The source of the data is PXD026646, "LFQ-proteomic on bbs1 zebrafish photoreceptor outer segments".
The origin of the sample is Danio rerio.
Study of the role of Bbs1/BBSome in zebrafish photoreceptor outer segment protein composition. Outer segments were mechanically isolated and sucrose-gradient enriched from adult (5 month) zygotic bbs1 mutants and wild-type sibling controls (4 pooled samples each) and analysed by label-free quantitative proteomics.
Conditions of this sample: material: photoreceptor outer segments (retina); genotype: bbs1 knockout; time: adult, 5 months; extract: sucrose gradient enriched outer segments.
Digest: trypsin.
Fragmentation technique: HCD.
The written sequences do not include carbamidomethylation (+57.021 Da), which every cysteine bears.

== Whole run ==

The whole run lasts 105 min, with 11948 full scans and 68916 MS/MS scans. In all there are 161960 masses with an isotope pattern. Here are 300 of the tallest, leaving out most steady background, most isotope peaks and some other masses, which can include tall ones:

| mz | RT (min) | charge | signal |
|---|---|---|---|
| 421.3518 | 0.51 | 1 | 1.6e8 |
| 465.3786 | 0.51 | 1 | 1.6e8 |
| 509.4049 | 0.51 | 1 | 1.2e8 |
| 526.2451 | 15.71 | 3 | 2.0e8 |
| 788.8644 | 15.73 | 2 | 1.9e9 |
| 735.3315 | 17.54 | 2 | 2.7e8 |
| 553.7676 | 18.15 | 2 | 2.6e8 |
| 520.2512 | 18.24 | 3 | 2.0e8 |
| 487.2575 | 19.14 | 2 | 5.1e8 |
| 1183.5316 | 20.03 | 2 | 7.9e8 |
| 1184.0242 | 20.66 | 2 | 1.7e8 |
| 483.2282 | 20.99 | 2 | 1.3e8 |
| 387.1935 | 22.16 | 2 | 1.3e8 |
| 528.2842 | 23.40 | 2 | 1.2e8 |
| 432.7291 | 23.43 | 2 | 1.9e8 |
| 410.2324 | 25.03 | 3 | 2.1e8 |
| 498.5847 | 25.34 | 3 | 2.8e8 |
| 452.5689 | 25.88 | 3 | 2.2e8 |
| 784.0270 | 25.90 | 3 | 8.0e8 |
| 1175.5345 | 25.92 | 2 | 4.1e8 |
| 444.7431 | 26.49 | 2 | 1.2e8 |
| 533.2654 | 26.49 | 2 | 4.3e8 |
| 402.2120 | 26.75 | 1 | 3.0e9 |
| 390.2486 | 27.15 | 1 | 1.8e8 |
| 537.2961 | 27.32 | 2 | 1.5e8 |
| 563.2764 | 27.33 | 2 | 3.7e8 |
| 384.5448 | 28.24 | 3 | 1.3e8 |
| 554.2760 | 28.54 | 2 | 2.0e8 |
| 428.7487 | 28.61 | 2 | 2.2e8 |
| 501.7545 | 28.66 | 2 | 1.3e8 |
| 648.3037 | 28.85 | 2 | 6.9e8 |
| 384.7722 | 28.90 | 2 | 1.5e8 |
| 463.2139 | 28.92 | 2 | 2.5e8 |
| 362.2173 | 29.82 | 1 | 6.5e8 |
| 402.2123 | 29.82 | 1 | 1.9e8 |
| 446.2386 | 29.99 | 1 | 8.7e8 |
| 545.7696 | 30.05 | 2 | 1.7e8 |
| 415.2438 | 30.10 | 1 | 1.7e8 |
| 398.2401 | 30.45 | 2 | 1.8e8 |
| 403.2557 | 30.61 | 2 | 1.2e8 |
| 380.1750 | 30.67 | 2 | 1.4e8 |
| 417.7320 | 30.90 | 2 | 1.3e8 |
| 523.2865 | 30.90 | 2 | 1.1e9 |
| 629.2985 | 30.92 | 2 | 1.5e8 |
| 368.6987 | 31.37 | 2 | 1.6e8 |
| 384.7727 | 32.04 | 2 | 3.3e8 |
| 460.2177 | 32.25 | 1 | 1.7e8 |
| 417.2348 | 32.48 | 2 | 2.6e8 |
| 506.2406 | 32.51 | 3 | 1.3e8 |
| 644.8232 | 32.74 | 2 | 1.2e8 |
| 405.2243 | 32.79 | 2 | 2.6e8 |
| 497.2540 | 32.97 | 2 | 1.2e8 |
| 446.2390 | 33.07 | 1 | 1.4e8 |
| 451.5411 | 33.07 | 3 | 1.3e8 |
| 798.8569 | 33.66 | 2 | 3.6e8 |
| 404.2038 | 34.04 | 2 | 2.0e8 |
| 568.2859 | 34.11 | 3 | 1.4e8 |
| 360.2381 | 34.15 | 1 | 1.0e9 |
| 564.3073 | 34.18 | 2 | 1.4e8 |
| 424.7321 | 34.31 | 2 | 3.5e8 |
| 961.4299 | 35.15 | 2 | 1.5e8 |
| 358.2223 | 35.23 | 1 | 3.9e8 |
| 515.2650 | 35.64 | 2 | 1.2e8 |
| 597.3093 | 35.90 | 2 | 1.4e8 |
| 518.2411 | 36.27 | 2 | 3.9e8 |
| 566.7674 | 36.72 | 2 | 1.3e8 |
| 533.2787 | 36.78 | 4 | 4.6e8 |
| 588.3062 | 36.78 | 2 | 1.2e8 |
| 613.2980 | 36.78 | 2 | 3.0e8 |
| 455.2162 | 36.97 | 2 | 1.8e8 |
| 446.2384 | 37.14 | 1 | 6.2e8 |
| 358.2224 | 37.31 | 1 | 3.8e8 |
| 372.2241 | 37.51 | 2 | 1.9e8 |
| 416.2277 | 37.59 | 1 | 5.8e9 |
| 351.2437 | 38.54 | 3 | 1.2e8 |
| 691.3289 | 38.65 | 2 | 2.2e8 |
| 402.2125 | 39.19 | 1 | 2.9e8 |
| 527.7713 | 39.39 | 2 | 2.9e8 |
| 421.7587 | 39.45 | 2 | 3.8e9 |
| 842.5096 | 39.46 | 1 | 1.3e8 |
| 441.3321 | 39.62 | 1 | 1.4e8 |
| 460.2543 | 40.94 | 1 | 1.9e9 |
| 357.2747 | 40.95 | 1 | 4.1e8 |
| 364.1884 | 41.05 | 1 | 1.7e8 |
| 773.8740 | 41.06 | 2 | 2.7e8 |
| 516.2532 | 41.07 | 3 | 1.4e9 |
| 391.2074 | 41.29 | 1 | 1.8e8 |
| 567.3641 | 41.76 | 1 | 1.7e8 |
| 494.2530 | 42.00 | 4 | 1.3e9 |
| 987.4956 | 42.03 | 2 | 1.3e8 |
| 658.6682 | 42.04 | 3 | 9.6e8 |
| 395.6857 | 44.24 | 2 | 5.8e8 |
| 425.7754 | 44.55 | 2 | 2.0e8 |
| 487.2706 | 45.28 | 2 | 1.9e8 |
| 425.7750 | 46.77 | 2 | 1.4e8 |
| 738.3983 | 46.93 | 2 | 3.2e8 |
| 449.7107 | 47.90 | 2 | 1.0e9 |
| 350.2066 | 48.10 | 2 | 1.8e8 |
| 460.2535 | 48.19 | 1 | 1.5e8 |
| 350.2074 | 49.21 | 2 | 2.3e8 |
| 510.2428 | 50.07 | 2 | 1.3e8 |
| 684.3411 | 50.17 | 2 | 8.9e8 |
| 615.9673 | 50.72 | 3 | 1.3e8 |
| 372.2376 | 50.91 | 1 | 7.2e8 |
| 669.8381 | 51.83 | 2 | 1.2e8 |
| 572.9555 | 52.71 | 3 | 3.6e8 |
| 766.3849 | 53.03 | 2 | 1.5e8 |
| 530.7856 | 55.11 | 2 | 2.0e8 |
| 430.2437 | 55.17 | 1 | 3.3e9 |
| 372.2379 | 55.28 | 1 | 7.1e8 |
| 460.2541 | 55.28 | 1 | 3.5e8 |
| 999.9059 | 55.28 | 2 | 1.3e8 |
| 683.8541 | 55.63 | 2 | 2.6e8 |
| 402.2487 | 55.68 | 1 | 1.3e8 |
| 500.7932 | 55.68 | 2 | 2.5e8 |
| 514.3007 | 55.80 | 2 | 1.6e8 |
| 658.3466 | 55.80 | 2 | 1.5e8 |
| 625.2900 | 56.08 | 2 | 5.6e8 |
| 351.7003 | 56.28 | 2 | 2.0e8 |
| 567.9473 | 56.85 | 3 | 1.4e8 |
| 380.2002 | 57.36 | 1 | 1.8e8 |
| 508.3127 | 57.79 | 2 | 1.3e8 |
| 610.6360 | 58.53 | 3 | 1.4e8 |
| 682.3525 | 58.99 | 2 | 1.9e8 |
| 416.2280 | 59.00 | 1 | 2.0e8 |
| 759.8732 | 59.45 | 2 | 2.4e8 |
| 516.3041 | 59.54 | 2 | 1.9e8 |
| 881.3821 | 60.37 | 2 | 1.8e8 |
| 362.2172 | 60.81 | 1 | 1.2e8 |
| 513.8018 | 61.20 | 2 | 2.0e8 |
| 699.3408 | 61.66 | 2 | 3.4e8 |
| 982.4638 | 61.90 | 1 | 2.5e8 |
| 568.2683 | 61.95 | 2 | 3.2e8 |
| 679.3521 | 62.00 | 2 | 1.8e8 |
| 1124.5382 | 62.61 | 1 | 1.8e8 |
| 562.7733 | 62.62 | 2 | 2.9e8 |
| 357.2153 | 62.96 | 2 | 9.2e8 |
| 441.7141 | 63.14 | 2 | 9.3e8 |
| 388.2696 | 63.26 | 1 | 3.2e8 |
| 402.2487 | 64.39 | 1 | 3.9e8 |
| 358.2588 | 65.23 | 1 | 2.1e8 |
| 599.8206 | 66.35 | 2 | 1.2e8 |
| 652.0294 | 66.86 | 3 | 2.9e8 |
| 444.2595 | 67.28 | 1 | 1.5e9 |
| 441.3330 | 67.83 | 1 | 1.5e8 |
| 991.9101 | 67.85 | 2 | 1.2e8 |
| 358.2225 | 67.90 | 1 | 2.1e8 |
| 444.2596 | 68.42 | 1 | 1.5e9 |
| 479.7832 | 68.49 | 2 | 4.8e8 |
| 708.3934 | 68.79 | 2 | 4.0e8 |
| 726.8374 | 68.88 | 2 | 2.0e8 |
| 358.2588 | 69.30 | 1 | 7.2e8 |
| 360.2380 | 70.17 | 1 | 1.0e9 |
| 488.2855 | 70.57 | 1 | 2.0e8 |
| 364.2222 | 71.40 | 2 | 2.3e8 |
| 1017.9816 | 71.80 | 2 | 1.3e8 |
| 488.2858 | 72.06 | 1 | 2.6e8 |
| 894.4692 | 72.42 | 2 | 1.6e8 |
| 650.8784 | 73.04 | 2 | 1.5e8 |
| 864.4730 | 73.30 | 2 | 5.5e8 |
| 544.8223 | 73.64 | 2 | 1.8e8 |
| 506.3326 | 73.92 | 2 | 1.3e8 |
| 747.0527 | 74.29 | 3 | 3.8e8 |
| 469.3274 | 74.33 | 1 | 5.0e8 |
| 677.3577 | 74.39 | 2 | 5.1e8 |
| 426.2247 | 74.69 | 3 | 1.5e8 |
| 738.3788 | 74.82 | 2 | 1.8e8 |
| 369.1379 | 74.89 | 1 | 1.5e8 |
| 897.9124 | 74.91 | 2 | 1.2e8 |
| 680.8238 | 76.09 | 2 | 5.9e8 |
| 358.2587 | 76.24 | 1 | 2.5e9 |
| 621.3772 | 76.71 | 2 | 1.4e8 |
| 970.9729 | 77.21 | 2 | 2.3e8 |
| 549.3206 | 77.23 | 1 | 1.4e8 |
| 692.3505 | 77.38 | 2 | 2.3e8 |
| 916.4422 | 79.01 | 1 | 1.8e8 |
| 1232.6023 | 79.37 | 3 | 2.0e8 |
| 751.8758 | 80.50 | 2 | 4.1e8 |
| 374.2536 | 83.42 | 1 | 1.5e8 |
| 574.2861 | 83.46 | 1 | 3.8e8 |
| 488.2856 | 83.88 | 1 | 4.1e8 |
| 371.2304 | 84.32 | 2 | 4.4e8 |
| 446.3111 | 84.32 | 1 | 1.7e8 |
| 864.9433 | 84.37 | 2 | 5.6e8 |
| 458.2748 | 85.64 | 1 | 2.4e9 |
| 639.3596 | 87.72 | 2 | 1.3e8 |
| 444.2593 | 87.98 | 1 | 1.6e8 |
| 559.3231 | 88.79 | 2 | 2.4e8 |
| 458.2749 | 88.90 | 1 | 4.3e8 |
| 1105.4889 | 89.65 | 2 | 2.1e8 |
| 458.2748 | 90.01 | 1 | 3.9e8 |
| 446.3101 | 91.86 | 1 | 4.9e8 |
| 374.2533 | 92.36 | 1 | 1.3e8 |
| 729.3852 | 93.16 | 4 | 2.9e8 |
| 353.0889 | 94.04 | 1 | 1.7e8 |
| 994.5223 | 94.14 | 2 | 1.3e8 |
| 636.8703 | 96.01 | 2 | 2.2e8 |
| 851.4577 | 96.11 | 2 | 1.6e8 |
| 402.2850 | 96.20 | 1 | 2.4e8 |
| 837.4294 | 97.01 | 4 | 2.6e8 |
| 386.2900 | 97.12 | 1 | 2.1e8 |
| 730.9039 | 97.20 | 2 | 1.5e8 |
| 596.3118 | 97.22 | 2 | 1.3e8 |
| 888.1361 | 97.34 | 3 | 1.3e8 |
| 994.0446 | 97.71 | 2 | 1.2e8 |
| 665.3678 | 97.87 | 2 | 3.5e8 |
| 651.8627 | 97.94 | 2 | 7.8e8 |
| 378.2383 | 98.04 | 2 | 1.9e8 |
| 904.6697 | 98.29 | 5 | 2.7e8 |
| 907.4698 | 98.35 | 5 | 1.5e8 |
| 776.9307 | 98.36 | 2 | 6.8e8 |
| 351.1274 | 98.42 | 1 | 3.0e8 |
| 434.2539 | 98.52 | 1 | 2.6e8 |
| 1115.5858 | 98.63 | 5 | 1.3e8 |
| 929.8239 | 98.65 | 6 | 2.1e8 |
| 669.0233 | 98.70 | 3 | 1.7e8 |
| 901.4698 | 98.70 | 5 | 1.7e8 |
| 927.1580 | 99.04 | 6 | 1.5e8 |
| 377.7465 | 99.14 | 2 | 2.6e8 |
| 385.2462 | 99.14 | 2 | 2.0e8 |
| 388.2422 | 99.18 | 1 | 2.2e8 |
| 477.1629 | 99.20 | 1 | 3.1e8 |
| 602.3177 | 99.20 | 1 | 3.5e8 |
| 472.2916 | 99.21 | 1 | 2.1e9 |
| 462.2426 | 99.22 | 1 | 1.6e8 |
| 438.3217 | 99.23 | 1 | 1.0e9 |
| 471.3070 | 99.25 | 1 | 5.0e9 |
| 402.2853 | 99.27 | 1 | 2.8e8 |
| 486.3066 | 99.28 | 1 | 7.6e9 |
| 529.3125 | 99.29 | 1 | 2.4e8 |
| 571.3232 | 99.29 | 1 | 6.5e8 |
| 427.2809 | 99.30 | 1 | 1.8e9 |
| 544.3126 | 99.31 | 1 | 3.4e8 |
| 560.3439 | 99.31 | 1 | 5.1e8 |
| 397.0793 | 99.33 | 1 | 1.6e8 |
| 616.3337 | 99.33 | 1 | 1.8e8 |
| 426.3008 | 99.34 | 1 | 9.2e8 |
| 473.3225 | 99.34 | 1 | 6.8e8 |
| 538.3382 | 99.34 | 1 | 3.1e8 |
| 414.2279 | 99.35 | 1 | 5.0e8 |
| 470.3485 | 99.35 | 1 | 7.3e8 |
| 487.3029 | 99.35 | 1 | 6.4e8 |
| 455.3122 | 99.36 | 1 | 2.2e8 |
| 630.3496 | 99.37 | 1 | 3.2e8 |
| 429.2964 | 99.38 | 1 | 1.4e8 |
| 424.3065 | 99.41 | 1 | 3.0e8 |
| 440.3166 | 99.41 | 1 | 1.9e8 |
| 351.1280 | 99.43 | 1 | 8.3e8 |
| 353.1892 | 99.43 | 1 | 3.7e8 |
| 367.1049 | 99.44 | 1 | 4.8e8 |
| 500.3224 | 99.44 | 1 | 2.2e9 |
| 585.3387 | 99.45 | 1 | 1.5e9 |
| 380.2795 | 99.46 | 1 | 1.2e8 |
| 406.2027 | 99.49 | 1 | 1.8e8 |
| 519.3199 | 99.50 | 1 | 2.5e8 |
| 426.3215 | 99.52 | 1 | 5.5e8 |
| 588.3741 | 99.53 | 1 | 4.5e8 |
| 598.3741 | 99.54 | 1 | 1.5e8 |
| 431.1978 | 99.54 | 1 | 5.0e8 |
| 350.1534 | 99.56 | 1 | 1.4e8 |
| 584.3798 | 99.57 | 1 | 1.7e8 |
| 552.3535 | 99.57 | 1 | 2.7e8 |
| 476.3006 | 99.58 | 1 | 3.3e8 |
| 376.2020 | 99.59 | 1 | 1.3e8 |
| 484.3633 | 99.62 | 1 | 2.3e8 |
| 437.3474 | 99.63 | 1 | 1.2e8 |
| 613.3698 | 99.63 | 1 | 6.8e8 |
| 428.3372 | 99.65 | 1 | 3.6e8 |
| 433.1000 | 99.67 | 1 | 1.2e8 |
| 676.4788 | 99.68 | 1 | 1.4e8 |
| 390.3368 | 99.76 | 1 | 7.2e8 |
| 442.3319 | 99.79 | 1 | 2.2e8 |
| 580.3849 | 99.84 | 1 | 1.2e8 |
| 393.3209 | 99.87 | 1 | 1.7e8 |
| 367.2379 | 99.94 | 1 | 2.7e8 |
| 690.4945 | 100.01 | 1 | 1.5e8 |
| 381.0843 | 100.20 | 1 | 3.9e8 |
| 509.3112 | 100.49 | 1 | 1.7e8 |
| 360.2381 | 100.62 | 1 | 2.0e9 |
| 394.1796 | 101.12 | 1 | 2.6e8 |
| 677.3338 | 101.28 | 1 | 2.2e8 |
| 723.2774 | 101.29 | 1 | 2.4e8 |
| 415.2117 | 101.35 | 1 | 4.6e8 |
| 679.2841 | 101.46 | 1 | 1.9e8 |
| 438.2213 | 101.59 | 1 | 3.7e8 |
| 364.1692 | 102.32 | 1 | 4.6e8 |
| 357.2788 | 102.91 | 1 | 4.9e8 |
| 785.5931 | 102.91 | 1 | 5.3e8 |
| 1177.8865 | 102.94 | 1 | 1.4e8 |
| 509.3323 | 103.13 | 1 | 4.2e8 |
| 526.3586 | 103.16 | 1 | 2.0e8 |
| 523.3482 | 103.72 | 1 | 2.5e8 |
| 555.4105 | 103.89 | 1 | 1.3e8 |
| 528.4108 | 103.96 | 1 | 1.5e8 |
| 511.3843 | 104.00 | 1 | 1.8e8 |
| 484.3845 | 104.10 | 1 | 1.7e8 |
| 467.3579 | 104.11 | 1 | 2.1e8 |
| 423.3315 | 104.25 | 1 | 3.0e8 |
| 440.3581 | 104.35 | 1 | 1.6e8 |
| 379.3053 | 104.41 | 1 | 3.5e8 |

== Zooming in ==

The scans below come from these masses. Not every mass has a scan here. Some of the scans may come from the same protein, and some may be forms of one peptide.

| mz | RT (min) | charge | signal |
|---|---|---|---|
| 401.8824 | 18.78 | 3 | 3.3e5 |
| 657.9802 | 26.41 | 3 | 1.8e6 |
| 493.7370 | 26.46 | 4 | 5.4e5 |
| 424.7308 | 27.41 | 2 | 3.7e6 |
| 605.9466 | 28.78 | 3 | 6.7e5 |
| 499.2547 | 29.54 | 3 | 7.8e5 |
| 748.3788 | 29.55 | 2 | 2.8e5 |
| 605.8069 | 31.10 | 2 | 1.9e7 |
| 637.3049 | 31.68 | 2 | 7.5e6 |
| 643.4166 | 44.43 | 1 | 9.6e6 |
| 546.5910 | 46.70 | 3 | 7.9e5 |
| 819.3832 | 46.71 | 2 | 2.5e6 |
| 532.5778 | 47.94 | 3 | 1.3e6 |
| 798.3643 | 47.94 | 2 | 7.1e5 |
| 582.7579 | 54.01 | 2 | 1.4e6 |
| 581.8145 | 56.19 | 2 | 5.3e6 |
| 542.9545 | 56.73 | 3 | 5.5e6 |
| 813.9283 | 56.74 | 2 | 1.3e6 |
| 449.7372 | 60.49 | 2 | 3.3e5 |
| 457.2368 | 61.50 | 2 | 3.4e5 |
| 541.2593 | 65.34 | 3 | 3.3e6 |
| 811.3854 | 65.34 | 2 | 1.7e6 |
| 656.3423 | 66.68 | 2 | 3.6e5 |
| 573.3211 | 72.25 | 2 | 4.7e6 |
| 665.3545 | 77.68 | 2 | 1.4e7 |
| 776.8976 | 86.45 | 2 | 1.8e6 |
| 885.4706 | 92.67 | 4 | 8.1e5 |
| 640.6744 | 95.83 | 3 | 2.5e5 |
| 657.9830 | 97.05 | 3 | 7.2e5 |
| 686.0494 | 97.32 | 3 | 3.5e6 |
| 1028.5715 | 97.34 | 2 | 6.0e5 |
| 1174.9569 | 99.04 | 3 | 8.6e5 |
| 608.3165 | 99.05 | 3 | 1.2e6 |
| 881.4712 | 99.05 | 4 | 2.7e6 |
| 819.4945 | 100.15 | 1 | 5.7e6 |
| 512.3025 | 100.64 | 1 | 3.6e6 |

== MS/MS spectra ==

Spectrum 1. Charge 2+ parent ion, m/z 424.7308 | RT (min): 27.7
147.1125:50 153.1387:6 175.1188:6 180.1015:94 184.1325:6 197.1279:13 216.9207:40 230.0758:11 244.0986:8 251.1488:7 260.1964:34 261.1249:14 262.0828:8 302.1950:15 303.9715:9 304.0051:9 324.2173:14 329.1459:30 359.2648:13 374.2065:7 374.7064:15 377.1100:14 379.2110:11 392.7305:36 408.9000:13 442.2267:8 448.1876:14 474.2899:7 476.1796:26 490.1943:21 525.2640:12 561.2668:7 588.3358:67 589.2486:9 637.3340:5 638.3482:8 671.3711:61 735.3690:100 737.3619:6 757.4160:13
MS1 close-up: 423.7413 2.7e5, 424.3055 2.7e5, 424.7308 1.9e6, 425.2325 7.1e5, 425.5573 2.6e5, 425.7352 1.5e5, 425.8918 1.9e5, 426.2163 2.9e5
Fragment ions: 147.1125: y1 +K, 260.1964: y2 +I, 359.2648: y3 +V, 474.2899: y4 +D, 588.3358: y5 +N, 735.3690: y6 +M[Oxidation], 261.1249: b2 +IM[Oxidation], 490.1943: b4 +ND, 671.3711: y6-CH4SO, 197.1279: b2-CH4SO, 525.2640: b5-CH4SO, 638.3482: b6-CH4SO, 392.7305: precursor-CH4SO++, 329.1459: int. NDV, 377.1100: int. M[Oxidation]ND, 442.2267: int. NDVI, 476.1796: int. M[Oxidation]NDV
Peptide call: IM[Oxidation]NDVIK
Confidence in the match: 99%
Source protein: Syntaxin-binding protein 1 (stxbp1a, A0A0R4IQM9)

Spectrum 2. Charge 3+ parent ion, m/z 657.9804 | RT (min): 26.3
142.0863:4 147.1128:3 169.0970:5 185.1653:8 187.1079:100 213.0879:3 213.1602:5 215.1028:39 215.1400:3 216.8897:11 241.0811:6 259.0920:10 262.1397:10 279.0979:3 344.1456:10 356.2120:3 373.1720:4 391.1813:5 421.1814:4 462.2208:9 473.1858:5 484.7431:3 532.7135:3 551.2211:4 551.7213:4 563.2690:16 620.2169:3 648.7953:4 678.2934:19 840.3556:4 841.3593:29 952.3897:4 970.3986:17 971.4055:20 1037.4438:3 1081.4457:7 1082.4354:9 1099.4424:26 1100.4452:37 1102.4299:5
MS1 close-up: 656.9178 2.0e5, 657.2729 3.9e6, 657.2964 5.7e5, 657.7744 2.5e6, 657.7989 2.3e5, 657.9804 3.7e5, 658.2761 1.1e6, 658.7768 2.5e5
Fragment ions: 147.1128: y1 +K, 484.7431: b8++, 551.7213: y11-NH3++
Peptide call: RKPDEINDDDDSGSAPLK
Confidence in the match: 60%
Source protein: Basigin (bsg, A0A0R4ICR8), if the peptide is right
Probable co-eluting peptide: DVEEYDTAEDK, charge 2, m/z 657.27; its peaks: 215.1028: b2, 262.1397: y2, 344.1456: b3, 391.1813: y3, 462.2208: y4, 473.1858: b4, 563.2690: y5, 678.2934: y6, 841.3593: y7, 970.3986: y8, 1099.4424: y9

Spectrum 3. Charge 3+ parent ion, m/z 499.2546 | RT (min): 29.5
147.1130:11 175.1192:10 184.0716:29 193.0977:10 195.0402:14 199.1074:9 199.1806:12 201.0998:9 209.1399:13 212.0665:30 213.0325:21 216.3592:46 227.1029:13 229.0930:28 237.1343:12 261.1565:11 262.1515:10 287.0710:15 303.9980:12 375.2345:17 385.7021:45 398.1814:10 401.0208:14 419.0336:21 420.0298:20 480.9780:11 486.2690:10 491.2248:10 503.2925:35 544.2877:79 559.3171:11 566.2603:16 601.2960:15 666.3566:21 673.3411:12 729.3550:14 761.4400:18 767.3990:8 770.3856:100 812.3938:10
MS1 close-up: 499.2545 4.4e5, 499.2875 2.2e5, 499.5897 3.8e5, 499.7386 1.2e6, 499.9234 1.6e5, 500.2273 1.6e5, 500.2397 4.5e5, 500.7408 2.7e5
Fragment ions: 175.1192: y1 +R, 262.1515: y2 +S, 375.2345: y3 +L, 503.2925: y4 +Q, 666.3566: y5 +Y, 767.3990: y6 +T, 601.2960: b5, 729.3550: b6 +Q, 486.2690: y4-NH3, 812.3938: b7-H2O
Peptide call: ERVSEQTYQLSR
Confidence in the match: 99%
Source protein: Syntaxin-binding protein 1 (stxbp1a, A0A0R4IQM9)

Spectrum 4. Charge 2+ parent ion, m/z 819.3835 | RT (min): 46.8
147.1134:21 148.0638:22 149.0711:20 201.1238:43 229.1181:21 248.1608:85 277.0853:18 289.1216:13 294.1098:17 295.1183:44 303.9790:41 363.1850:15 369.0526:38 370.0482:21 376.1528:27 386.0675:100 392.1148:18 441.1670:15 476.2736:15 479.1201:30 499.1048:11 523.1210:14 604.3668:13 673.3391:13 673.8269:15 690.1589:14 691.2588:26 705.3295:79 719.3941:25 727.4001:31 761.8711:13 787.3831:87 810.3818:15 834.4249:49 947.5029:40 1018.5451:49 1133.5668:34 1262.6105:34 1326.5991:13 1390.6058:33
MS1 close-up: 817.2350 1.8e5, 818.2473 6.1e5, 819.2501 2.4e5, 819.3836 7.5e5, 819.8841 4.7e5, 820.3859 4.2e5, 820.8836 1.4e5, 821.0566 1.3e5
Fragment ions: 147.1134: y1 +K, 248.1608: y2 +T, 363.1850: y3 +D, 476.2736: y4 +L, 604.3668: y5 +K, 719.3941: y6 +D, 834.4249: y7 +D, 947.5029: y8 +I, 1018.5451: y9 +A, 1133.5668: y10 +D, 1262.6105: y11 +E, 705.3295: y12++ +M[Oxidation], 761.8711: y13++ +I, 229.1181: b2 +DI, 376.1528: b3 +M[Oxidation], 691.2588: b6 +EDA, 1390.6058: b12, 1326.5991: b12-CH4SO, 201.1238: a2, 787.3831: precursor-CH4SO++, 810.3818: precursor-H2O++, 277.0853: int. M[Oxidation]E, 392.1148: int. M[Oxidation]ED
Peptide call: DIM[Oxidation]EDAIDDKLDTK
Confidence in the match: 99%
Source protein: Syntaxin-binding protein 1 (stxbp1a, A0A0R4IQM9)

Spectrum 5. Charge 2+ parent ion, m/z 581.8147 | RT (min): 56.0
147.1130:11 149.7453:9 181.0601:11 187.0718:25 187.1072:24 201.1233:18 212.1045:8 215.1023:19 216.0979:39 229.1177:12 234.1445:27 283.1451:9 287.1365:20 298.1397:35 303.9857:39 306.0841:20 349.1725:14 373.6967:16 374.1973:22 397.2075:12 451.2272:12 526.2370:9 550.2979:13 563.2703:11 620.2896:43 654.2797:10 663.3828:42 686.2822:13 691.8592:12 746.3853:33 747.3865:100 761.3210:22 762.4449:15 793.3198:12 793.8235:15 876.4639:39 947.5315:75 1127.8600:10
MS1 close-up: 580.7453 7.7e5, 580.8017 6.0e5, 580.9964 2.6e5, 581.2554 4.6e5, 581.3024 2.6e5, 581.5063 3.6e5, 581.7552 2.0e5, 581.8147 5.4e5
Fragment ions: 451.2272: y3 +FER, 550.2979: y4 +V, 663.3828: y5 +I, 762.4449: y6 +V, 947.5315: y8 +AN, 216.0979: b2 +SQ, 287.1365: b3 +A
Peptide call: SQANVIVFER
Confidence in the match: 99%
Source protein: Basigin (bsg, A0A0R4ICR8)

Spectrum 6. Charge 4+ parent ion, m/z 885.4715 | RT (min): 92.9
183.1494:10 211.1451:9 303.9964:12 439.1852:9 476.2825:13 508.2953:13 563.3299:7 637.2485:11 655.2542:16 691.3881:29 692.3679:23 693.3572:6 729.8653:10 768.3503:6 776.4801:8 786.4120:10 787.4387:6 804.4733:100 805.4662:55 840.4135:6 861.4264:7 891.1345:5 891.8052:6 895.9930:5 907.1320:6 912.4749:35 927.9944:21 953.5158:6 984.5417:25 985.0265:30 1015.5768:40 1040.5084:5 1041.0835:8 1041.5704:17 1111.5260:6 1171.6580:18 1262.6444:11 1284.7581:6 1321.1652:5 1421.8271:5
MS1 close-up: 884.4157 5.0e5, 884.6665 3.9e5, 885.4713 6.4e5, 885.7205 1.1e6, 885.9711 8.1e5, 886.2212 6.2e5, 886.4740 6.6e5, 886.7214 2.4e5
Fragment ions: 476.2825: y4, 692.3679: y6 +TD, 1015.5768: y9 +PII, 508.2953: y9++, 1171.6580: y11 +GV, 1284.7581: y12 +L, 1421.8271: y13 +H, 927.9944: y17++, 984.5417: y18++ +I, 1041.0835: y19++ +I, 912.4749: y25+++, 563.3299: b5, 691.3881: b6 +Q, 804.4733: b7 +I, 729.8653: b13++, 786.4120: b14++ +I, 1262.6444: b23++, 895.9930: y17-CH4SO++, 787.4387: b7-NH3, 776.4801: a7, 183.1494: int. IP-CO, 211.1451: int. IP, 439.1852: int. PPED
Peptide call: LIQHAQIPPEDSEIITNM[Oxidation]AHLGVPIITDSTLR
Confidence in the match: 90%
Source protein: Syntaxin-binding protein 1 (stxbp1a, A0A0R4IQM9)

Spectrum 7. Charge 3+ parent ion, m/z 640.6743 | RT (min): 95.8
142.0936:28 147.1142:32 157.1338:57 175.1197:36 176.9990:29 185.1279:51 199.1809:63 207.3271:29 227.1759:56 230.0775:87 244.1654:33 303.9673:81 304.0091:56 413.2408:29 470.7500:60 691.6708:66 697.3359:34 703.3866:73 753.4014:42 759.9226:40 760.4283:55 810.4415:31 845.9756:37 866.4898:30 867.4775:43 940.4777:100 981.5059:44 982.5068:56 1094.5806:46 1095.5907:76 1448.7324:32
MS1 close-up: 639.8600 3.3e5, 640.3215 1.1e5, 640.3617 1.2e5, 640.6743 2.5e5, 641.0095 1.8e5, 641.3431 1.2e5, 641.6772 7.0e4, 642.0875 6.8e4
Fragment ions: 147.1142: y1 +K, 703.3866: y12++, 759.9226: y13++ +L, 810.4415: y14++ +T, 845.9756: y15++ +A, 230.0775: b2 +DN, 760.4283: y13++ isotope
Peptide call: DNATLAQLLQDKLDAYK
Confidence in the match: 90%
Source protein: Syntaxin-binding protein 1 (stxbp1a, A0A0R4IQM9)

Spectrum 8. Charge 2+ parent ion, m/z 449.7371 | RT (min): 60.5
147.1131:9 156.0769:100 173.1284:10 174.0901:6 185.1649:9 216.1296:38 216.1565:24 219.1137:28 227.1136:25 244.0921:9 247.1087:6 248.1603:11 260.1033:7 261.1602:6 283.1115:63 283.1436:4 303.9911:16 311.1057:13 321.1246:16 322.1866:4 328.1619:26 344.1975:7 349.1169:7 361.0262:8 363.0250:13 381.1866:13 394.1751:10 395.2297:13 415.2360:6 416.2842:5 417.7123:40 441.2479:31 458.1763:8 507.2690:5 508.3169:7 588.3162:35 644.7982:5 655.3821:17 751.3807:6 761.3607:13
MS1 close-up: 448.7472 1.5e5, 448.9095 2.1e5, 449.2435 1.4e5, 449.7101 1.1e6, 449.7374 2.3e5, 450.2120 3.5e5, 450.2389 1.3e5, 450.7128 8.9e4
Fragment ions: 147.1131: y1 +K, 248.1603: y2 +T, 395.2297: y3 +F, 508.3169: y4 +L, 655.3821: y5 +F, 244.0921: b2 +DQ
Peptide call: DQFLFTK
Confidence in the match: 90%
Source protein: Mitochondrial inner membrane m-AAA protease component paraplegin (spg7, E7F2S4)

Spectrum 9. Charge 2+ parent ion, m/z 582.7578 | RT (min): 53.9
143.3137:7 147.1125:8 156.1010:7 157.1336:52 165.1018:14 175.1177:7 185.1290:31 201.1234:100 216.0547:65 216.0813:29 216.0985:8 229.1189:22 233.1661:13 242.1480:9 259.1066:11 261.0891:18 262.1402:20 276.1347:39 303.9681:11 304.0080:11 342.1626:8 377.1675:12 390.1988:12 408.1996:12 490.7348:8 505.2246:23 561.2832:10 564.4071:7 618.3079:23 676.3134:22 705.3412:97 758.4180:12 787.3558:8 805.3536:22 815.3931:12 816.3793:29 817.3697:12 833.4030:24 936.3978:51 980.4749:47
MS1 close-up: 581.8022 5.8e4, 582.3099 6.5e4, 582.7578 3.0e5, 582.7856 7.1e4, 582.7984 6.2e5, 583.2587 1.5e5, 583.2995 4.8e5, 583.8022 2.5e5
Fragment ions: 147.1125: y1 +K, 262.1402: y2 +D, 377.1675: y3 +D, 561.2832: y5 +AI, 676.3134: y6 +D, 805.3536: y7 +E, 936.3978: y8 +M, 229.1189: b2 +DI, 787.3558: y7-H2O, 201.1234: a2
Peptide call: DIMEDAIDDK
Confidence in the match: 99%
Source protein: Syntaxin-binding protein 1 (stxbp1a, A0A0R4IQM9)

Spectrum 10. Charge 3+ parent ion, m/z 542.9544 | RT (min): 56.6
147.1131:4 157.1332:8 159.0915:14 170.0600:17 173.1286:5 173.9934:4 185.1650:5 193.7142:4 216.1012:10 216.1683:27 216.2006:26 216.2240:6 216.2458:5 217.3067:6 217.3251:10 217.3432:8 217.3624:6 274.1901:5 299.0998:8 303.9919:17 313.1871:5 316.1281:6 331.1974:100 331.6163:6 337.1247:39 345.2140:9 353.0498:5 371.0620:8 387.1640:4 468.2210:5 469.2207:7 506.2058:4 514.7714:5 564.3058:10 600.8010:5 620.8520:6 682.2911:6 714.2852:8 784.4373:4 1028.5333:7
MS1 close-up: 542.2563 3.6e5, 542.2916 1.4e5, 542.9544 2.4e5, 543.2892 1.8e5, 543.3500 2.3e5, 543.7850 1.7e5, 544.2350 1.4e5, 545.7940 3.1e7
Fragment ions: 147.1131: y1 +K, 345.2140: y3 +PT, 1028.5333: y10, 514.7714: y10++, 564.3058: y11++ +V, 620.8520: y12++ +I, 316.1281: b2 +WE, 387.1640: b3 +A, 159.0915: immonium W
Peptide call: WEAIVGSTHSLTPTK
Confidence in the match: 90%
Source protein: Syntaxin-binding protein 1 (stxbp1a, A0A0R4IQM9)

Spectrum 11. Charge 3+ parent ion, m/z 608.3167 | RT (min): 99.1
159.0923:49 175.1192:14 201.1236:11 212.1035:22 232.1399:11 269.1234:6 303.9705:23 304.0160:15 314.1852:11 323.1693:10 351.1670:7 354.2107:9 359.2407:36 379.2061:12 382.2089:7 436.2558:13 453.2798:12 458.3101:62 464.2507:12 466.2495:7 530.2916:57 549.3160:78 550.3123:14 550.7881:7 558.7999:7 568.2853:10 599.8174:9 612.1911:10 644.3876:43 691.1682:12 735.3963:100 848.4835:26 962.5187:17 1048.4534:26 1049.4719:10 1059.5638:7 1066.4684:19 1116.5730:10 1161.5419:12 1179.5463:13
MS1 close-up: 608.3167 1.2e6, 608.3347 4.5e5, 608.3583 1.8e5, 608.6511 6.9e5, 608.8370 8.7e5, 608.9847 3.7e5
Fragment ions: 175.1192: y1 +R, 359.2407: y3 +AL, 458.3101: y4 +V, 644.3876: y5 +W, 1066.4684: b9, 1179.5463: b10 +L, 314.1852: y5-NH3++, 1048.4534: b9-H2O, 1161.5419: b10-H2O, 201.1236: a2, 159.0923: immonium W
Peptide call: EVLLHEDDDLWVALR
Confidence in the match: 90%
Source protein: Syntaxin-binding protein 1 (stxbp1a, A0A0R4IQM9)
Probable co-eluting peptide: VGPNLWGLFGR, charge 2, m/z 608.34; its peaks: 232.1399: y2, 379.2061: y3, 549.3160: y5, 735.3963: y6, 848.4835: y7, 962.5187: y8

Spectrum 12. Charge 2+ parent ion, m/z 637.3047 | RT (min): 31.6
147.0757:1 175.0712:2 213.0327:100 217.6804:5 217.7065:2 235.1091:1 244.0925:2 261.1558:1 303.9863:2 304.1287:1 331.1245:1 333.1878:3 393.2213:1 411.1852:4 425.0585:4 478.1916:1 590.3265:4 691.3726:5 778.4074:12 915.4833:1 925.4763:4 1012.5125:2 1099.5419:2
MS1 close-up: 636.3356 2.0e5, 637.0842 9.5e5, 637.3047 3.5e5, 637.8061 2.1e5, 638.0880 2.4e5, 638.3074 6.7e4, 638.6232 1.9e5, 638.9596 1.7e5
Fragment ions: 333.1878: y3 +SAR, 590.3265: y6 +SAV, 691.3726: y7 +T, 778.4074: y8 +S, 925.4763: y9 +F, 1012.5125: y10 +S, 1099.5419: y11 +S, 175.0712: b2 +SS, 244.0925: b3-H2O, 331.1245: b4-H2O, 478.1916: b5-H2O, 147.0757: a2
Peptide call: SSSSFSTSAVSAR
Confidence in the match: 99%
Source protein: Syntaxin-binding protein 1 (stxbp1a, A0A0R4IQM9)

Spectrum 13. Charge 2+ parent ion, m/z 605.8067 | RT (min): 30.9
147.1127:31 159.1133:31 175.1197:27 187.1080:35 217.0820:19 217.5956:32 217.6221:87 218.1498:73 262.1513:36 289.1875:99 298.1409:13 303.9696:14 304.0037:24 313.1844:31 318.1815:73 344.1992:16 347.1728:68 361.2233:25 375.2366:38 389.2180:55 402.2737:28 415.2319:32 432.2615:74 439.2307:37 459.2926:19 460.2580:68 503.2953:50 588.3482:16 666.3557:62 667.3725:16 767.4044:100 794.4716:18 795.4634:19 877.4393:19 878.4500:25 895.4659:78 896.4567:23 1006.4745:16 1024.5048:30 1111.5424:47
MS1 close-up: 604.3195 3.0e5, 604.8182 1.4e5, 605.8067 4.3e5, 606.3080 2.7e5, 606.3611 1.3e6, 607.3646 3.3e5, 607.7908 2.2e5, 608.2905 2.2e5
Compared with scan 3, the neutral mass is about 285.14 Da lighter. Recurring here: that scan's y1, y2, y3, y4, y5 and y6.
Fragment ions: 175.1197: y1 +R, 262.1513: y2 +S, 375.2366: y3 +L, 503.2953: y4 +Q, 666.3557: y5 +Y, 767.4044: y6 +T, 895.4659: y7 +Q, 1024.5048: y8 +E, 1111.5424: y9 +S, 187.1080: b2 +VS, 439.2307: y7-H2O++, 298.1409: b3-H2O, 159.1133: a2
Peptide call: VSEQTYQLSR
Confidence in the match: 99%
Source protein: Syntaxin-binding protein 1 (stxbp1a, A0A0R4IQM9)

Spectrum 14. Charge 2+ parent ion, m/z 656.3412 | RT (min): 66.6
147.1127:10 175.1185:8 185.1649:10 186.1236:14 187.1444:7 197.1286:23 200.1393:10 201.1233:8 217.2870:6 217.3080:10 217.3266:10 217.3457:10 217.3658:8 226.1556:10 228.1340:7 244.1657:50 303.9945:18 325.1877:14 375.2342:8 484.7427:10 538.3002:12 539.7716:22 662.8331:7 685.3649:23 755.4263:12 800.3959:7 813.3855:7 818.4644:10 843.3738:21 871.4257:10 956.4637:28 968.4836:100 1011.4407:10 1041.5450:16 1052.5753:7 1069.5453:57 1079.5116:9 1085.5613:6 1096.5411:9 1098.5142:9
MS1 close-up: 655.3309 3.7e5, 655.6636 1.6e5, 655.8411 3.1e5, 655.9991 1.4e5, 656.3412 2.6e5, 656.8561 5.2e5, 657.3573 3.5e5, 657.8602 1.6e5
Fragment ions: 175.1185: y1 +R, 375.2342: y3 +SL, 538.3002: y4 +Y, 685.3649: y5 +F, 800.3959: y6 +D, 871.4257: y7 +A, 968.4836: y8 +P, 484.7427: y8++, 1096.5411: y9 +Q, 1079.5116: y9-NH3, 539.7716: y9-H2O++, 197.1286: b2-H2O, 325.1877: b3-H2O, 187.1444: a2, 201.1233: int. SL
Peptide call: LTQPADFYSLR isolated at M+1
Confidence in the match: 99%
Source protein: Mitochondrial inner membrane m-AAA protease component paraplegin (spg7, E7F2S4)

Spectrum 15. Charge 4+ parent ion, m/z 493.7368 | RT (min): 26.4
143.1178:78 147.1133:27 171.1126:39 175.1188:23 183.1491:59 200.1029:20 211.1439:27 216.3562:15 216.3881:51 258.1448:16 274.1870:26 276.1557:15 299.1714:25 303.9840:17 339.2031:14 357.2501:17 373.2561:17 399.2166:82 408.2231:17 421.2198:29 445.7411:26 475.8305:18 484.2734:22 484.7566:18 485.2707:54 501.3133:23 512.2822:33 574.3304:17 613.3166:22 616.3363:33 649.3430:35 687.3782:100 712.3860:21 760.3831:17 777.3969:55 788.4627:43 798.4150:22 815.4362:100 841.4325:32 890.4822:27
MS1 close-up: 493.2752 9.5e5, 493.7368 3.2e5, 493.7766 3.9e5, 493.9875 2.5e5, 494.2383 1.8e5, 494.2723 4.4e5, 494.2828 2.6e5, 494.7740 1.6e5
Fragment ions: 147.1133: y1 +K, 357.2501: y3 +PL
Peptide call: RKPDEINDDDDSGSAPLK
Confidence in the match: 60%
Source protein: Basigin (bsg, A0A0R4ICR8), if the peptide is right
Probable co-eluting peptide: AVQADQVVR, charge 2, m/z 493.28; its peaks: 171.1126: b2, 175.1188: y1, 274.1870: y2, 299.1714: b3, 373.2561: y3, 501.3133: y4, 687.3782: y6, 815.4362: y7

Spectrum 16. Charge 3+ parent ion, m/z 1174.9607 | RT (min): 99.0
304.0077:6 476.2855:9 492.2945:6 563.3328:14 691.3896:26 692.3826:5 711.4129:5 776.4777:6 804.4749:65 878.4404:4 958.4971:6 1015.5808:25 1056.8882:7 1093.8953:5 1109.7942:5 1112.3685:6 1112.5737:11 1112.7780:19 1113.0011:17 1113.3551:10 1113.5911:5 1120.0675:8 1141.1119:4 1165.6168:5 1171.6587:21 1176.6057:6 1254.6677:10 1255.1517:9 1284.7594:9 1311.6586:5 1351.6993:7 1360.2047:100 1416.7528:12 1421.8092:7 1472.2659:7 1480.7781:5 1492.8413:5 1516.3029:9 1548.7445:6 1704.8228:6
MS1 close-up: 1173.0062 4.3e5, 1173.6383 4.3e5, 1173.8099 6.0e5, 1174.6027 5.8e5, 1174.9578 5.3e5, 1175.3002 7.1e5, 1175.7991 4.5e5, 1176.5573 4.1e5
Compared with scan 6, the neutral mass is about 16.00 Da lighter. Recurring here: that scan's b5, b6, b7, y4, y9, y11, y12 and y13. Shifted by that mass, divided by the ion's charge: that scan's b23++ to 1254.6677.
Fragment ions: 476.2855: y4, 1015.5808: y9, 1171.6587: y11 +GV, 1284.7594: y12 +L, 1421.8092: y13 +H, 711.4129: y13++, 1492.8413: y14 +A, 1141.1119: y21++, 1311.6586: y24++ +PED, 1360.2047: y25++ +P, 1416.7528: y26++ +I, 1480.7781: y27++ +Q, 1516.3029: y28++ +A, 1056.8882: y29+++ +H, 492.2945: b4, 563.3328: b5 +A, 691.3896: b6 +Q, 804.4749: b7 +I, 1120.0675: b20++, 1176.6057: b21++ +L, 1254.6677: b23++ +GV, 1351.6993: y25-NH3++, 1472.2659: y27-NH3++, 776.4777: a7
Peptide call: LIQHAQIPPEDSEIITNMAHLGVPIITDSTLR
Confidence in the match: 90%
Source protein: Syntaxin-binding protein 1 (stxbp1a, A0A0R4IQM9)

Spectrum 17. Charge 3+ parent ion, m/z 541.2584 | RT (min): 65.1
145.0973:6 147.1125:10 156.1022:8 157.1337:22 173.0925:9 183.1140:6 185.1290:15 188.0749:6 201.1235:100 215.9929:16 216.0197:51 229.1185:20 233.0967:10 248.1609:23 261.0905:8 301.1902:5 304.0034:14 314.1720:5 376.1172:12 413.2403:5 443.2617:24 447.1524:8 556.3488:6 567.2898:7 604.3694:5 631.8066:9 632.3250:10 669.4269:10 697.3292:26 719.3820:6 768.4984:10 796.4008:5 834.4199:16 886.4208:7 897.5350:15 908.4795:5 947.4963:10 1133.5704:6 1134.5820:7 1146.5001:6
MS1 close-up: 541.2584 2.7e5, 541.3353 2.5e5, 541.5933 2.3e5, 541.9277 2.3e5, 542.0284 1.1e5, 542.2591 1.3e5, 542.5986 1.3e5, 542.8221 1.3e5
Against scan 4, this peptide measures about 16.00 Da lighter. Recurring here: that scan's b2, y1, y2, y5, y7, y8 and y10. Moved by the same mass, divided by the ion's charge: scan 4's y12++ to 697.3292.
Fragment ions: 147.1125: y1 +K, 248.1609: y2 +T, 604.3694: y5 +KLD, 834.4199: y7 +DD, 947.4963: y8 +I, 1133.5704: y10 +DA, 567.2898: y10++, 631.8066: y11++ +E, 697.3292: y12++ +M, 229.1185: b2 +DI, 1146.5001: b10, 173.0925: y3-H2O++, 201.1235: a2, 233.0967: int. ME-CO, 261.0905: int. ME, 376.1172: int. MED, 447.1524: int. MEDA, 1134.5820: y10 isotope
Peptide call: DIMEDAIDDKLDTK
Confidence in the match: 99%
Source protein: Syntaxin-binding protein 1 (stxbp1a, A0A0R4IQM9)
Probable co-eluting peptide: AIEVILPQAK, charge 2, m/z 541.34; its peaks: 185.1290: b2, 314.1720: b3, 413.2403: b4, 443.2617: y4, 556.3488: y5, 669.4269: y6, 768.4984: y7, 897.5350: y8

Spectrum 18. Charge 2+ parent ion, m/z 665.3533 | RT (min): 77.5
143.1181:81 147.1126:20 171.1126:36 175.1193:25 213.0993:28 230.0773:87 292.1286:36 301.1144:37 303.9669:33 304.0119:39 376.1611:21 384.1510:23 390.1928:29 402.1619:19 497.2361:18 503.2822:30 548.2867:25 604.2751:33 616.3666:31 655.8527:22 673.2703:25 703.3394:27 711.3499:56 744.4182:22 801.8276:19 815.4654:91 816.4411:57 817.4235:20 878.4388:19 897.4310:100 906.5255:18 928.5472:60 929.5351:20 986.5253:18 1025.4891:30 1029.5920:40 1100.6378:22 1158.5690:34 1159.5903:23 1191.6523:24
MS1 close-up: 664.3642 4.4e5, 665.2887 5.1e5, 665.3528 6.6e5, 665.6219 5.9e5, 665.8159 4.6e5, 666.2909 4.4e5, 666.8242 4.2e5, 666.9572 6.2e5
Fragment ions: 147.1126: y1 +K, 503.2822: y4 +LQD, 616.3666: y5 +L, 744.4182: y6 +Q, 815.4654: y7 +A, 928.5472: y8 +L, 1029.5920: y9 +T, 1100.6378: y10 +A, 230.0773: b2 +DN, 301.1144: b3 +A, 402.1619: b4 +T, 384.1510: b4-H2O, 497.2361: b5-H2O
Peptide call: DNATLAQLLQDK
Confidence in the match: 99%
Source protein: Syntaxin-binding protein 1 (stxbp1a, A0A0R4IQM9)

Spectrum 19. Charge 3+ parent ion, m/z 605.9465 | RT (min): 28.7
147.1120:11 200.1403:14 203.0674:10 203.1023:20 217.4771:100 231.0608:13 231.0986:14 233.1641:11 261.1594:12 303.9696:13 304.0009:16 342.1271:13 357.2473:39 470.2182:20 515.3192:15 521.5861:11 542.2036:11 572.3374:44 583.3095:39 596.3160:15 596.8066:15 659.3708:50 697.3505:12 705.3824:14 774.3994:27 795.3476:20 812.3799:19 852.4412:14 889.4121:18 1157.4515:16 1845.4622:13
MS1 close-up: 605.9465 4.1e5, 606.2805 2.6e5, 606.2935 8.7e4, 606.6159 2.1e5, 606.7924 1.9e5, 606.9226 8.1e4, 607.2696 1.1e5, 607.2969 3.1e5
Fragment ions: 147.1120: y1 +K, 357.2473: y3 +PL, 515.3192: y5 +SA, 572.3374: y6 +G, 659.3708: y7 +S, 774.3994: y8 +D, 889.4121: y9 +D, 470.2182: b4, 583.3095: b5 +I, 697.3505: b6 +N, 812.3799: b7 +D, 1157.4515: b10 +DDD, 795.3476: b7-NH3, 203.0674: int. DS, 231.0608: int. DD, 342.1271: int. PDE
Peptide call: KPDEINDDDDSGSAPLK
Confidence in the match: 99%
Source protein: Basigin (bsg, A0A0R4ICR8)

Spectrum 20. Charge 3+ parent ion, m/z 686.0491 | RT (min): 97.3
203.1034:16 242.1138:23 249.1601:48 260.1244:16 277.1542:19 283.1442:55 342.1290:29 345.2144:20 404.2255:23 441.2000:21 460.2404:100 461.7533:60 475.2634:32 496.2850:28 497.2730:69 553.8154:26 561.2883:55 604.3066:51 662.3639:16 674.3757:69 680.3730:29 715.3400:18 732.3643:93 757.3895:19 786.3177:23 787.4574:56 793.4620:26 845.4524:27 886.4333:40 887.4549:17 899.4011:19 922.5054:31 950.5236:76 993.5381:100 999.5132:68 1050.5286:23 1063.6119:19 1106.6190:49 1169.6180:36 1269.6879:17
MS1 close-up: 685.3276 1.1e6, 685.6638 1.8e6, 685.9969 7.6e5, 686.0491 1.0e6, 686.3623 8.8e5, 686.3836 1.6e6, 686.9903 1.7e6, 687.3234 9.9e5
Fragment ions: 460.2404: y4, 561.2883: y5 +T, 674.3757: y6 +I, 787.4574: y7 +L, 950.5236: y8 +Y, 1063.6119: y9 +I, 496.2850: b4, 680.3730: b6 +PS, 793.4620: b7 +L, 922.5054: b8 +E, 461.7533: b8++, 993.5381: b9 +A, 497.2730: b9++, 1106.6190: b10 +I, 553.8154: b10++, 1269.6879: b11 +Y, 662.3639: b6-H2O, 249.1601: int. IY-CO, 277.1542: int. IY
Peptide call: REPLPSLEAIYLITPTDK
Confidence in the match: 99%
Source protein: Syntaxin-binding protein 1 (stxbp1a, A0A0R4IQM9)
Probable co-eluting peptide: TTGIIETQFSFK, charge 2, m/z 686.36; its peaks: 203.1034: b2, 260.1244: b3, 757.3895: y6, 886.4333: y7, 999.5132: y8, 1169.6180: y10

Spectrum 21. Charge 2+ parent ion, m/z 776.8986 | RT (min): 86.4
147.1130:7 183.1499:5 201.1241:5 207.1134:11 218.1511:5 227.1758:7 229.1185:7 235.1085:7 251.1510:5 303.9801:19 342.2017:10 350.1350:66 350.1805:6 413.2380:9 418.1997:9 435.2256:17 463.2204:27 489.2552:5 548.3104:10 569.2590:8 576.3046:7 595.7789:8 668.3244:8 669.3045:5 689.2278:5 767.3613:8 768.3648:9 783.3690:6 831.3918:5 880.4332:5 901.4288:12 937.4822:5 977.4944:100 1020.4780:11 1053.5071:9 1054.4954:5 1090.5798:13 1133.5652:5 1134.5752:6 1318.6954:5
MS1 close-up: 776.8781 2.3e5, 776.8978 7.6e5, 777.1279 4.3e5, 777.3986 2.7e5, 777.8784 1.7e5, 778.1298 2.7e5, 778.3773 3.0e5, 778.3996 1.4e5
Fragment ions: 147.1130: y1 +K, 767.3613: y6, 880.4332: y7 +I, 977.4944: y8 +P, 489.2552: y8++, 1090.5798: y9 +L, 1318.6954: y11 +DL, 235.1085: b2 +AY, 350.1350: b3 +D, 463.2204: b4 +L, 576.3046: b5 +L, 207.1134: a2, 435.2256: a4, 548.3104: a5, 201.1241: int. DL-CO, 227.1758: int. LL, 229.1185: int. DL, 342.2017: int. DLL, 569.2590: int. PIEND, 668.3244: int. PIENDV
Peptide call: AYDLLPIENDVYK
Confidence in the match: 99%
Source protein: Syntaxin-binding protein 1 (stxbp1a, A0A0R4IQM9)

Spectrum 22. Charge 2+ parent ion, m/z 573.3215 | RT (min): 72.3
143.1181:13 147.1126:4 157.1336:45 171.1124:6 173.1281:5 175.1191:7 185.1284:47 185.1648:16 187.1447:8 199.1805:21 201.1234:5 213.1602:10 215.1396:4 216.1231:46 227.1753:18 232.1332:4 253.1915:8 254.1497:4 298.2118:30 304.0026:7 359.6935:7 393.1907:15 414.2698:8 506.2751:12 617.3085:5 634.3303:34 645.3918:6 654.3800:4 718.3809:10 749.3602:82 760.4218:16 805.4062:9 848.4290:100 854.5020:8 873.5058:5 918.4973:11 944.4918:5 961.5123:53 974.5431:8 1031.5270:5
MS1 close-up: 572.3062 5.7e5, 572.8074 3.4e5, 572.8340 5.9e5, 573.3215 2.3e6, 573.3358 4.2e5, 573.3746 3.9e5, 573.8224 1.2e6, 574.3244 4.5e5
Fragment ions: 175.1191: y1 +R, 393.1907: y3 +SM, 506.2751: y4 +L, 634.3303: y5 +Q, 749.3602: y6 +D, 848.4290: y7 +V, 961.5123: y8 +I, 185.1284: b2 +AL, 298.2118: b3 +I, 617.3085: y5-NH3, 944.4918: y8-NH3, 157.1336: a2, 173.1281: int. LS-CO, 185.1648: int. IV-CO, 199.1805: int. LI-CO, 201.1234: int. LS, 213.1602: int. IV, 227.1753: int. LI
Peptide call: ALIVDQLSMR
Confidence in the match: 99%
Source protein: Syntaxin-binding protein 1 (stxbp1a, A0A0R4IQM9)

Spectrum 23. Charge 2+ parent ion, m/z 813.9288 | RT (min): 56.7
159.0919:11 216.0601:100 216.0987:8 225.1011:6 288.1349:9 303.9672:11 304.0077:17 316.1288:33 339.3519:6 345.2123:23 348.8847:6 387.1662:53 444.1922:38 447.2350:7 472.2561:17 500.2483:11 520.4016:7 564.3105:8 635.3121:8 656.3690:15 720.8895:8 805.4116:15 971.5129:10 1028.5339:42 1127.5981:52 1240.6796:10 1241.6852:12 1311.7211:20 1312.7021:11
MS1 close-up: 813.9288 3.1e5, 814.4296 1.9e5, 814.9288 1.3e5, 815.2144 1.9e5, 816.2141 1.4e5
Same neutral mass as scan 10, in a different charge state and at about the same time. The peaks in common include that scan's b2, b3, y3, y10 and y11++.
Fragment ions: 345.2123: y3 +PTK, 971.5129: y9, 1028.5339: y10 +G, 1127.5981: y11 +V, 564.3105: y11++, 1240.6796: y12 +I, 1311.7211: y13 +A, 656.3690: y13++, 720.8895: y14++ +E, 316.1288: b2 +WE, 387.1662: b3 +A, 500.2483: b4 +I, 288.1349: a2, 472.2561: a4, 805.4116: precursor-NH3++, 159.0919: immonium W, 1241.6852: y12 isotope
Peptide call: WEAIVGSTHSLTPTK
Confidence in the match: 99%
Source protein: Syntaxin-binding protein 1 (stxbp1a, A0A0R4IQM9)

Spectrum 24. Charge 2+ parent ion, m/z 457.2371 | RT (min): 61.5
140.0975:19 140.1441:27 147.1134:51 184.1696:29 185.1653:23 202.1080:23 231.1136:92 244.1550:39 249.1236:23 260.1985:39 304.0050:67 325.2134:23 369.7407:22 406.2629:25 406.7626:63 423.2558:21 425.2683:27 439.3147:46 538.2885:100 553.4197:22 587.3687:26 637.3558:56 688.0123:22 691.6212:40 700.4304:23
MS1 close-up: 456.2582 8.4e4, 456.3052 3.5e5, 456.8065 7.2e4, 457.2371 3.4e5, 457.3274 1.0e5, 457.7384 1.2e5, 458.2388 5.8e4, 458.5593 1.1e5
Fragment ions: 147.1134: y1 +K, 260.1985: y2 +L, 423.2558: y3 +Y, 538.2885: y4 +D, 637.3558: y5 +V, 249.1236: a2
Peptide call: EFVDYLK
Confidence in the match: 99%
Source protein: Mitochondrial inner membrane m-AAA protease component paraplegin (spg7, E7F2S4)

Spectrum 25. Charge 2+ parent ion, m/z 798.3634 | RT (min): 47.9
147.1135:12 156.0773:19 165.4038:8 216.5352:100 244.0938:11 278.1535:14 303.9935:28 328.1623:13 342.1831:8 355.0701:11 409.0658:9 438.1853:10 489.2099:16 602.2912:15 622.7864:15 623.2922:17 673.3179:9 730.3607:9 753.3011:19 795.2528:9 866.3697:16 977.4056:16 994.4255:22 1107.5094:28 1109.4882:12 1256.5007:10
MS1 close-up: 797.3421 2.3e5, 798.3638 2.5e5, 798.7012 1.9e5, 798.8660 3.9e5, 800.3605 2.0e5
Fragment ions: 147.1135: y1 +K, 278.1535: y2 +M, 438.1853: y3 +C, 753.3011: y6 +AED, 866.3697: y7 +L, 994.4255: y8 +Q, 1107.5094: y9 +L, 622.7864: y10++ +H, 673.3179: y11++ +T, 489.2099: b4, 602.2912: b5 +L, 730.3607: b6 +Q, 977.4056: y8-NH3, 623.2922: y10++ isotope
Peptide call: YSTHLQLAEDCMK
Confidence in the match: 99%
Source protein: Syntaxin-binding protein 1 (stxbp1a, A0A0R4IQM9)

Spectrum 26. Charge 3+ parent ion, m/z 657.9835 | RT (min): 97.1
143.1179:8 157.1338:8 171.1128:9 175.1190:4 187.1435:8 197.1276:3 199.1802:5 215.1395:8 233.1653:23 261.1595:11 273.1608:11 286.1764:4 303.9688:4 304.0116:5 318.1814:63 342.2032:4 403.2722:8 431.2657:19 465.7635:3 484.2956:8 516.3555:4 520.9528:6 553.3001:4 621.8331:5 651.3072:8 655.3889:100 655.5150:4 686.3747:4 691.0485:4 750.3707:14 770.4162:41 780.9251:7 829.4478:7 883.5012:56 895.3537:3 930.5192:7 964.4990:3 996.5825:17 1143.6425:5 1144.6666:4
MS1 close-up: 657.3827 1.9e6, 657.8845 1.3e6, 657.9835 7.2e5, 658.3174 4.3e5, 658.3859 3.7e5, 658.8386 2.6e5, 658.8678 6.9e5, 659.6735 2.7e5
Fragment ions: 651.3072: y5, 750.3707: y6 +V, 964.4990: y8 +TI, 895.3537: b8, 686.3747: y6-CH4SO
Peptide call: MTDIM[Oxidation]TEGITIVEDIM[Oxidation]K
Confidence in the match: 60%
Competing matches: M[Oxidation]TDIMTEGITIVEDIM[Oxidation]K 30%
Source protein: Syntaxin-binding protein 1 (stxbp1a, A0A0R4IQM9)
Probable co-eluting peptide: GLFIIDPNGIVR, charge 2, m/z 657.38; its peaks: 171.1128: b2, 175.1190: y1, 318.1814: b3, 431.2657: b4, 655.3889: y6, 770.4162: y7, 883.5012: y8, 996.5825: y9

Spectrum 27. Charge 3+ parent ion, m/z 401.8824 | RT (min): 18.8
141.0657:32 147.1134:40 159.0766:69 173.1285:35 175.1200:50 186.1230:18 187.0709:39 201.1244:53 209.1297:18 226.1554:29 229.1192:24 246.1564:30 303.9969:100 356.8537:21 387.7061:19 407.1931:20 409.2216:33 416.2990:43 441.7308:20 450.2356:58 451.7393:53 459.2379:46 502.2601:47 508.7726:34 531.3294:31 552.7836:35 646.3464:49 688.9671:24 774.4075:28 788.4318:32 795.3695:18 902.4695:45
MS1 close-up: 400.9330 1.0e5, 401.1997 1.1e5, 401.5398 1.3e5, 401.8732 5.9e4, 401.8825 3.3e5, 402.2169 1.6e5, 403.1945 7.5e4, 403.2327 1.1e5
Fragment ions: 147.1134: y1 +K, 416.2990: y3 +LR, 531.3294: y4 +D, 646.3464: y5 +D, 774.4075: y6 +Q, 387.7061: y6++, 902.4695: y8 +GA, 451.7393: y8++, 502.2601: y9++ +T, 552.7836: y10++ +T, 201.1244: b2 +VT, 173.1285: a2, 141.0657: int. TG-H2O, 159.0766: int. TG, 229.1192: int. DL
Peptide call: VTTGAQDDLRK
Confidence in the match: 99%
Source protein: Mitochondrial inner membrane m-AAA protease component paraplegin (spg7, E7F2S4)

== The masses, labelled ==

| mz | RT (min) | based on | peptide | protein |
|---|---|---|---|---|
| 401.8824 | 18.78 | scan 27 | VTTGAQDDLRK | spg7 |
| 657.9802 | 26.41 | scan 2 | RKPDEINDDDDSGSAPLK (uncertain) | bsg, if the peptide is right |
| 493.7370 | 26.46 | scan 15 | RKPDEINDDDDSGSAPLK (uncertain) | bsg, if the peptide is right |
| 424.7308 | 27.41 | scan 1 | IM[Oxidation]NDVIK | stxbp1a |
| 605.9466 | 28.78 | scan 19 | KPDEINDDDDSGSAPLK | bsg |
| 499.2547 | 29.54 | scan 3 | ERVSEQTYQLSR | stxbp1a |
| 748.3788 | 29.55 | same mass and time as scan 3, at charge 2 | ERVSEQTYQLSR | stxbp1a |
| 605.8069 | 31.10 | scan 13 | VSEQTYQLSR | stxbp1a |
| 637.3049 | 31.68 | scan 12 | SSSSFSTSAVSAR | stxbp1a |
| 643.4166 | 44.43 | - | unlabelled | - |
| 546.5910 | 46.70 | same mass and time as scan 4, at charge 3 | DIM[Oxidation]EDAIDDKLDTK | stxbp1a |
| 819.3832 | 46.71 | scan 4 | DIM[Oxidation]EDAIDDKLDTK | stxbp1a |
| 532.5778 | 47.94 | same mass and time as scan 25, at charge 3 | YSTHLQLAEDCMK | stxbp1a |
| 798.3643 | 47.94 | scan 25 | YSTHLQLAEDCMK | stxbp1a |
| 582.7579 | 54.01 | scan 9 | DIMEDAIDDK | stxbp1a |
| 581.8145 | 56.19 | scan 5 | SQANVIVFER | bsg |
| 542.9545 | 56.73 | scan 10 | WEAIVGSTHSLTPTK | stxbp1a |
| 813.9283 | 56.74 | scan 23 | WEAIVGSTHSLTPTK | stxbp1a |
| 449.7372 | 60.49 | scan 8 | DQFLFTK | spg7 |
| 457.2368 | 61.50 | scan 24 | EFVDYLK | spg7 |
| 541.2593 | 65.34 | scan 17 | DIMEDAIDDKLDTK | stxbp1a |
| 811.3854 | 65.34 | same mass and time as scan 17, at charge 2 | DIMEDAIDDKLDTK | stxbp1a |
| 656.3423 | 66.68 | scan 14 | LTQPADFYSLR isolated at M+1 | spg7 |
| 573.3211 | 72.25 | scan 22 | ALIVDQLSMR | stxbp1a |
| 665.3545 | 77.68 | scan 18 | DNATLAQLLQDK | stxbp1a |
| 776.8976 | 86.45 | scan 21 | AYDLLPIENDVYK | stxbp1a |
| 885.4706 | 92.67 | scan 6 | LIQHAQIPPEDSEIITNM[Oxidation]AHLGVPIITDSTLR | stxbp1a |
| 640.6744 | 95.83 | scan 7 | DNATLAQLLQDKLDAYK | stxbp1a |
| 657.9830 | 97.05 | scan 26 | MTDIM[Oxidation]TEGITIVEDIM[Oxidation]K (site uncertain) | stxbp1a |
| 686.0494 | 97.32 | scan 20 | REPLPSLEAIYLITPTDK | stxbp1a |
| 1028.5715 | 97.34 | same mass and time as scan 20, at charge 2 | REPLPSLEAIYLITPTDK | stxbp1a |
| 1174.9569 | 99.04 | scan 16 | LIQHAQIPPEDSEIITNMAHLGVPIITDSTLR | stxbp1a |
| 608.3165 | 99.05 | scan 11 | EVLLHEDDDLWVALR | stxbp1a |
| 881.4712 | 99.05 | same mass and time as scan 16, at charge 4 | LIQHAQIPPEDSEIITNMAHLGVPIITDSTLR | stxbp1a |
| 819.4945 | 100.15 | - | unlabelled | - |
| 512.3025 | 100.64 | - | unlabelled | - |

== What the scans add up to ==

- Scans 1, 3, 4, 6, 7, 9, 10, 11, 12, 13, 16, 17, 18, 20, 21, 22, 23, 25 and 26: 16 peptides of Syntaxin-binding protein 1 (stxbp1a, A0A0R4IQM9). These scans cover residues 14-20, 30-39, 47-63, 65-82, 197-213, 253-265, 278-292, 344-356, 426-457, 466-477, 484-497, 506-518 and 563-577 of its 603 residues.
- Scans 5 and 19: 2 peptides of Basigin (bsg, A0A0R4ICR8). These scans cover residues 132-141 and 358-374 of its 392 residues. Scans 2 and 15 may belong here too.
- Scans 8, 14, 24 and 27: 4 peptides of Mitochondrial inner membrane m-AAA protease component paraplegin (spg7, E7F2S4). These scans cover residues 314-320, 489-499, 604-610 and 634-644 of its 788 residues.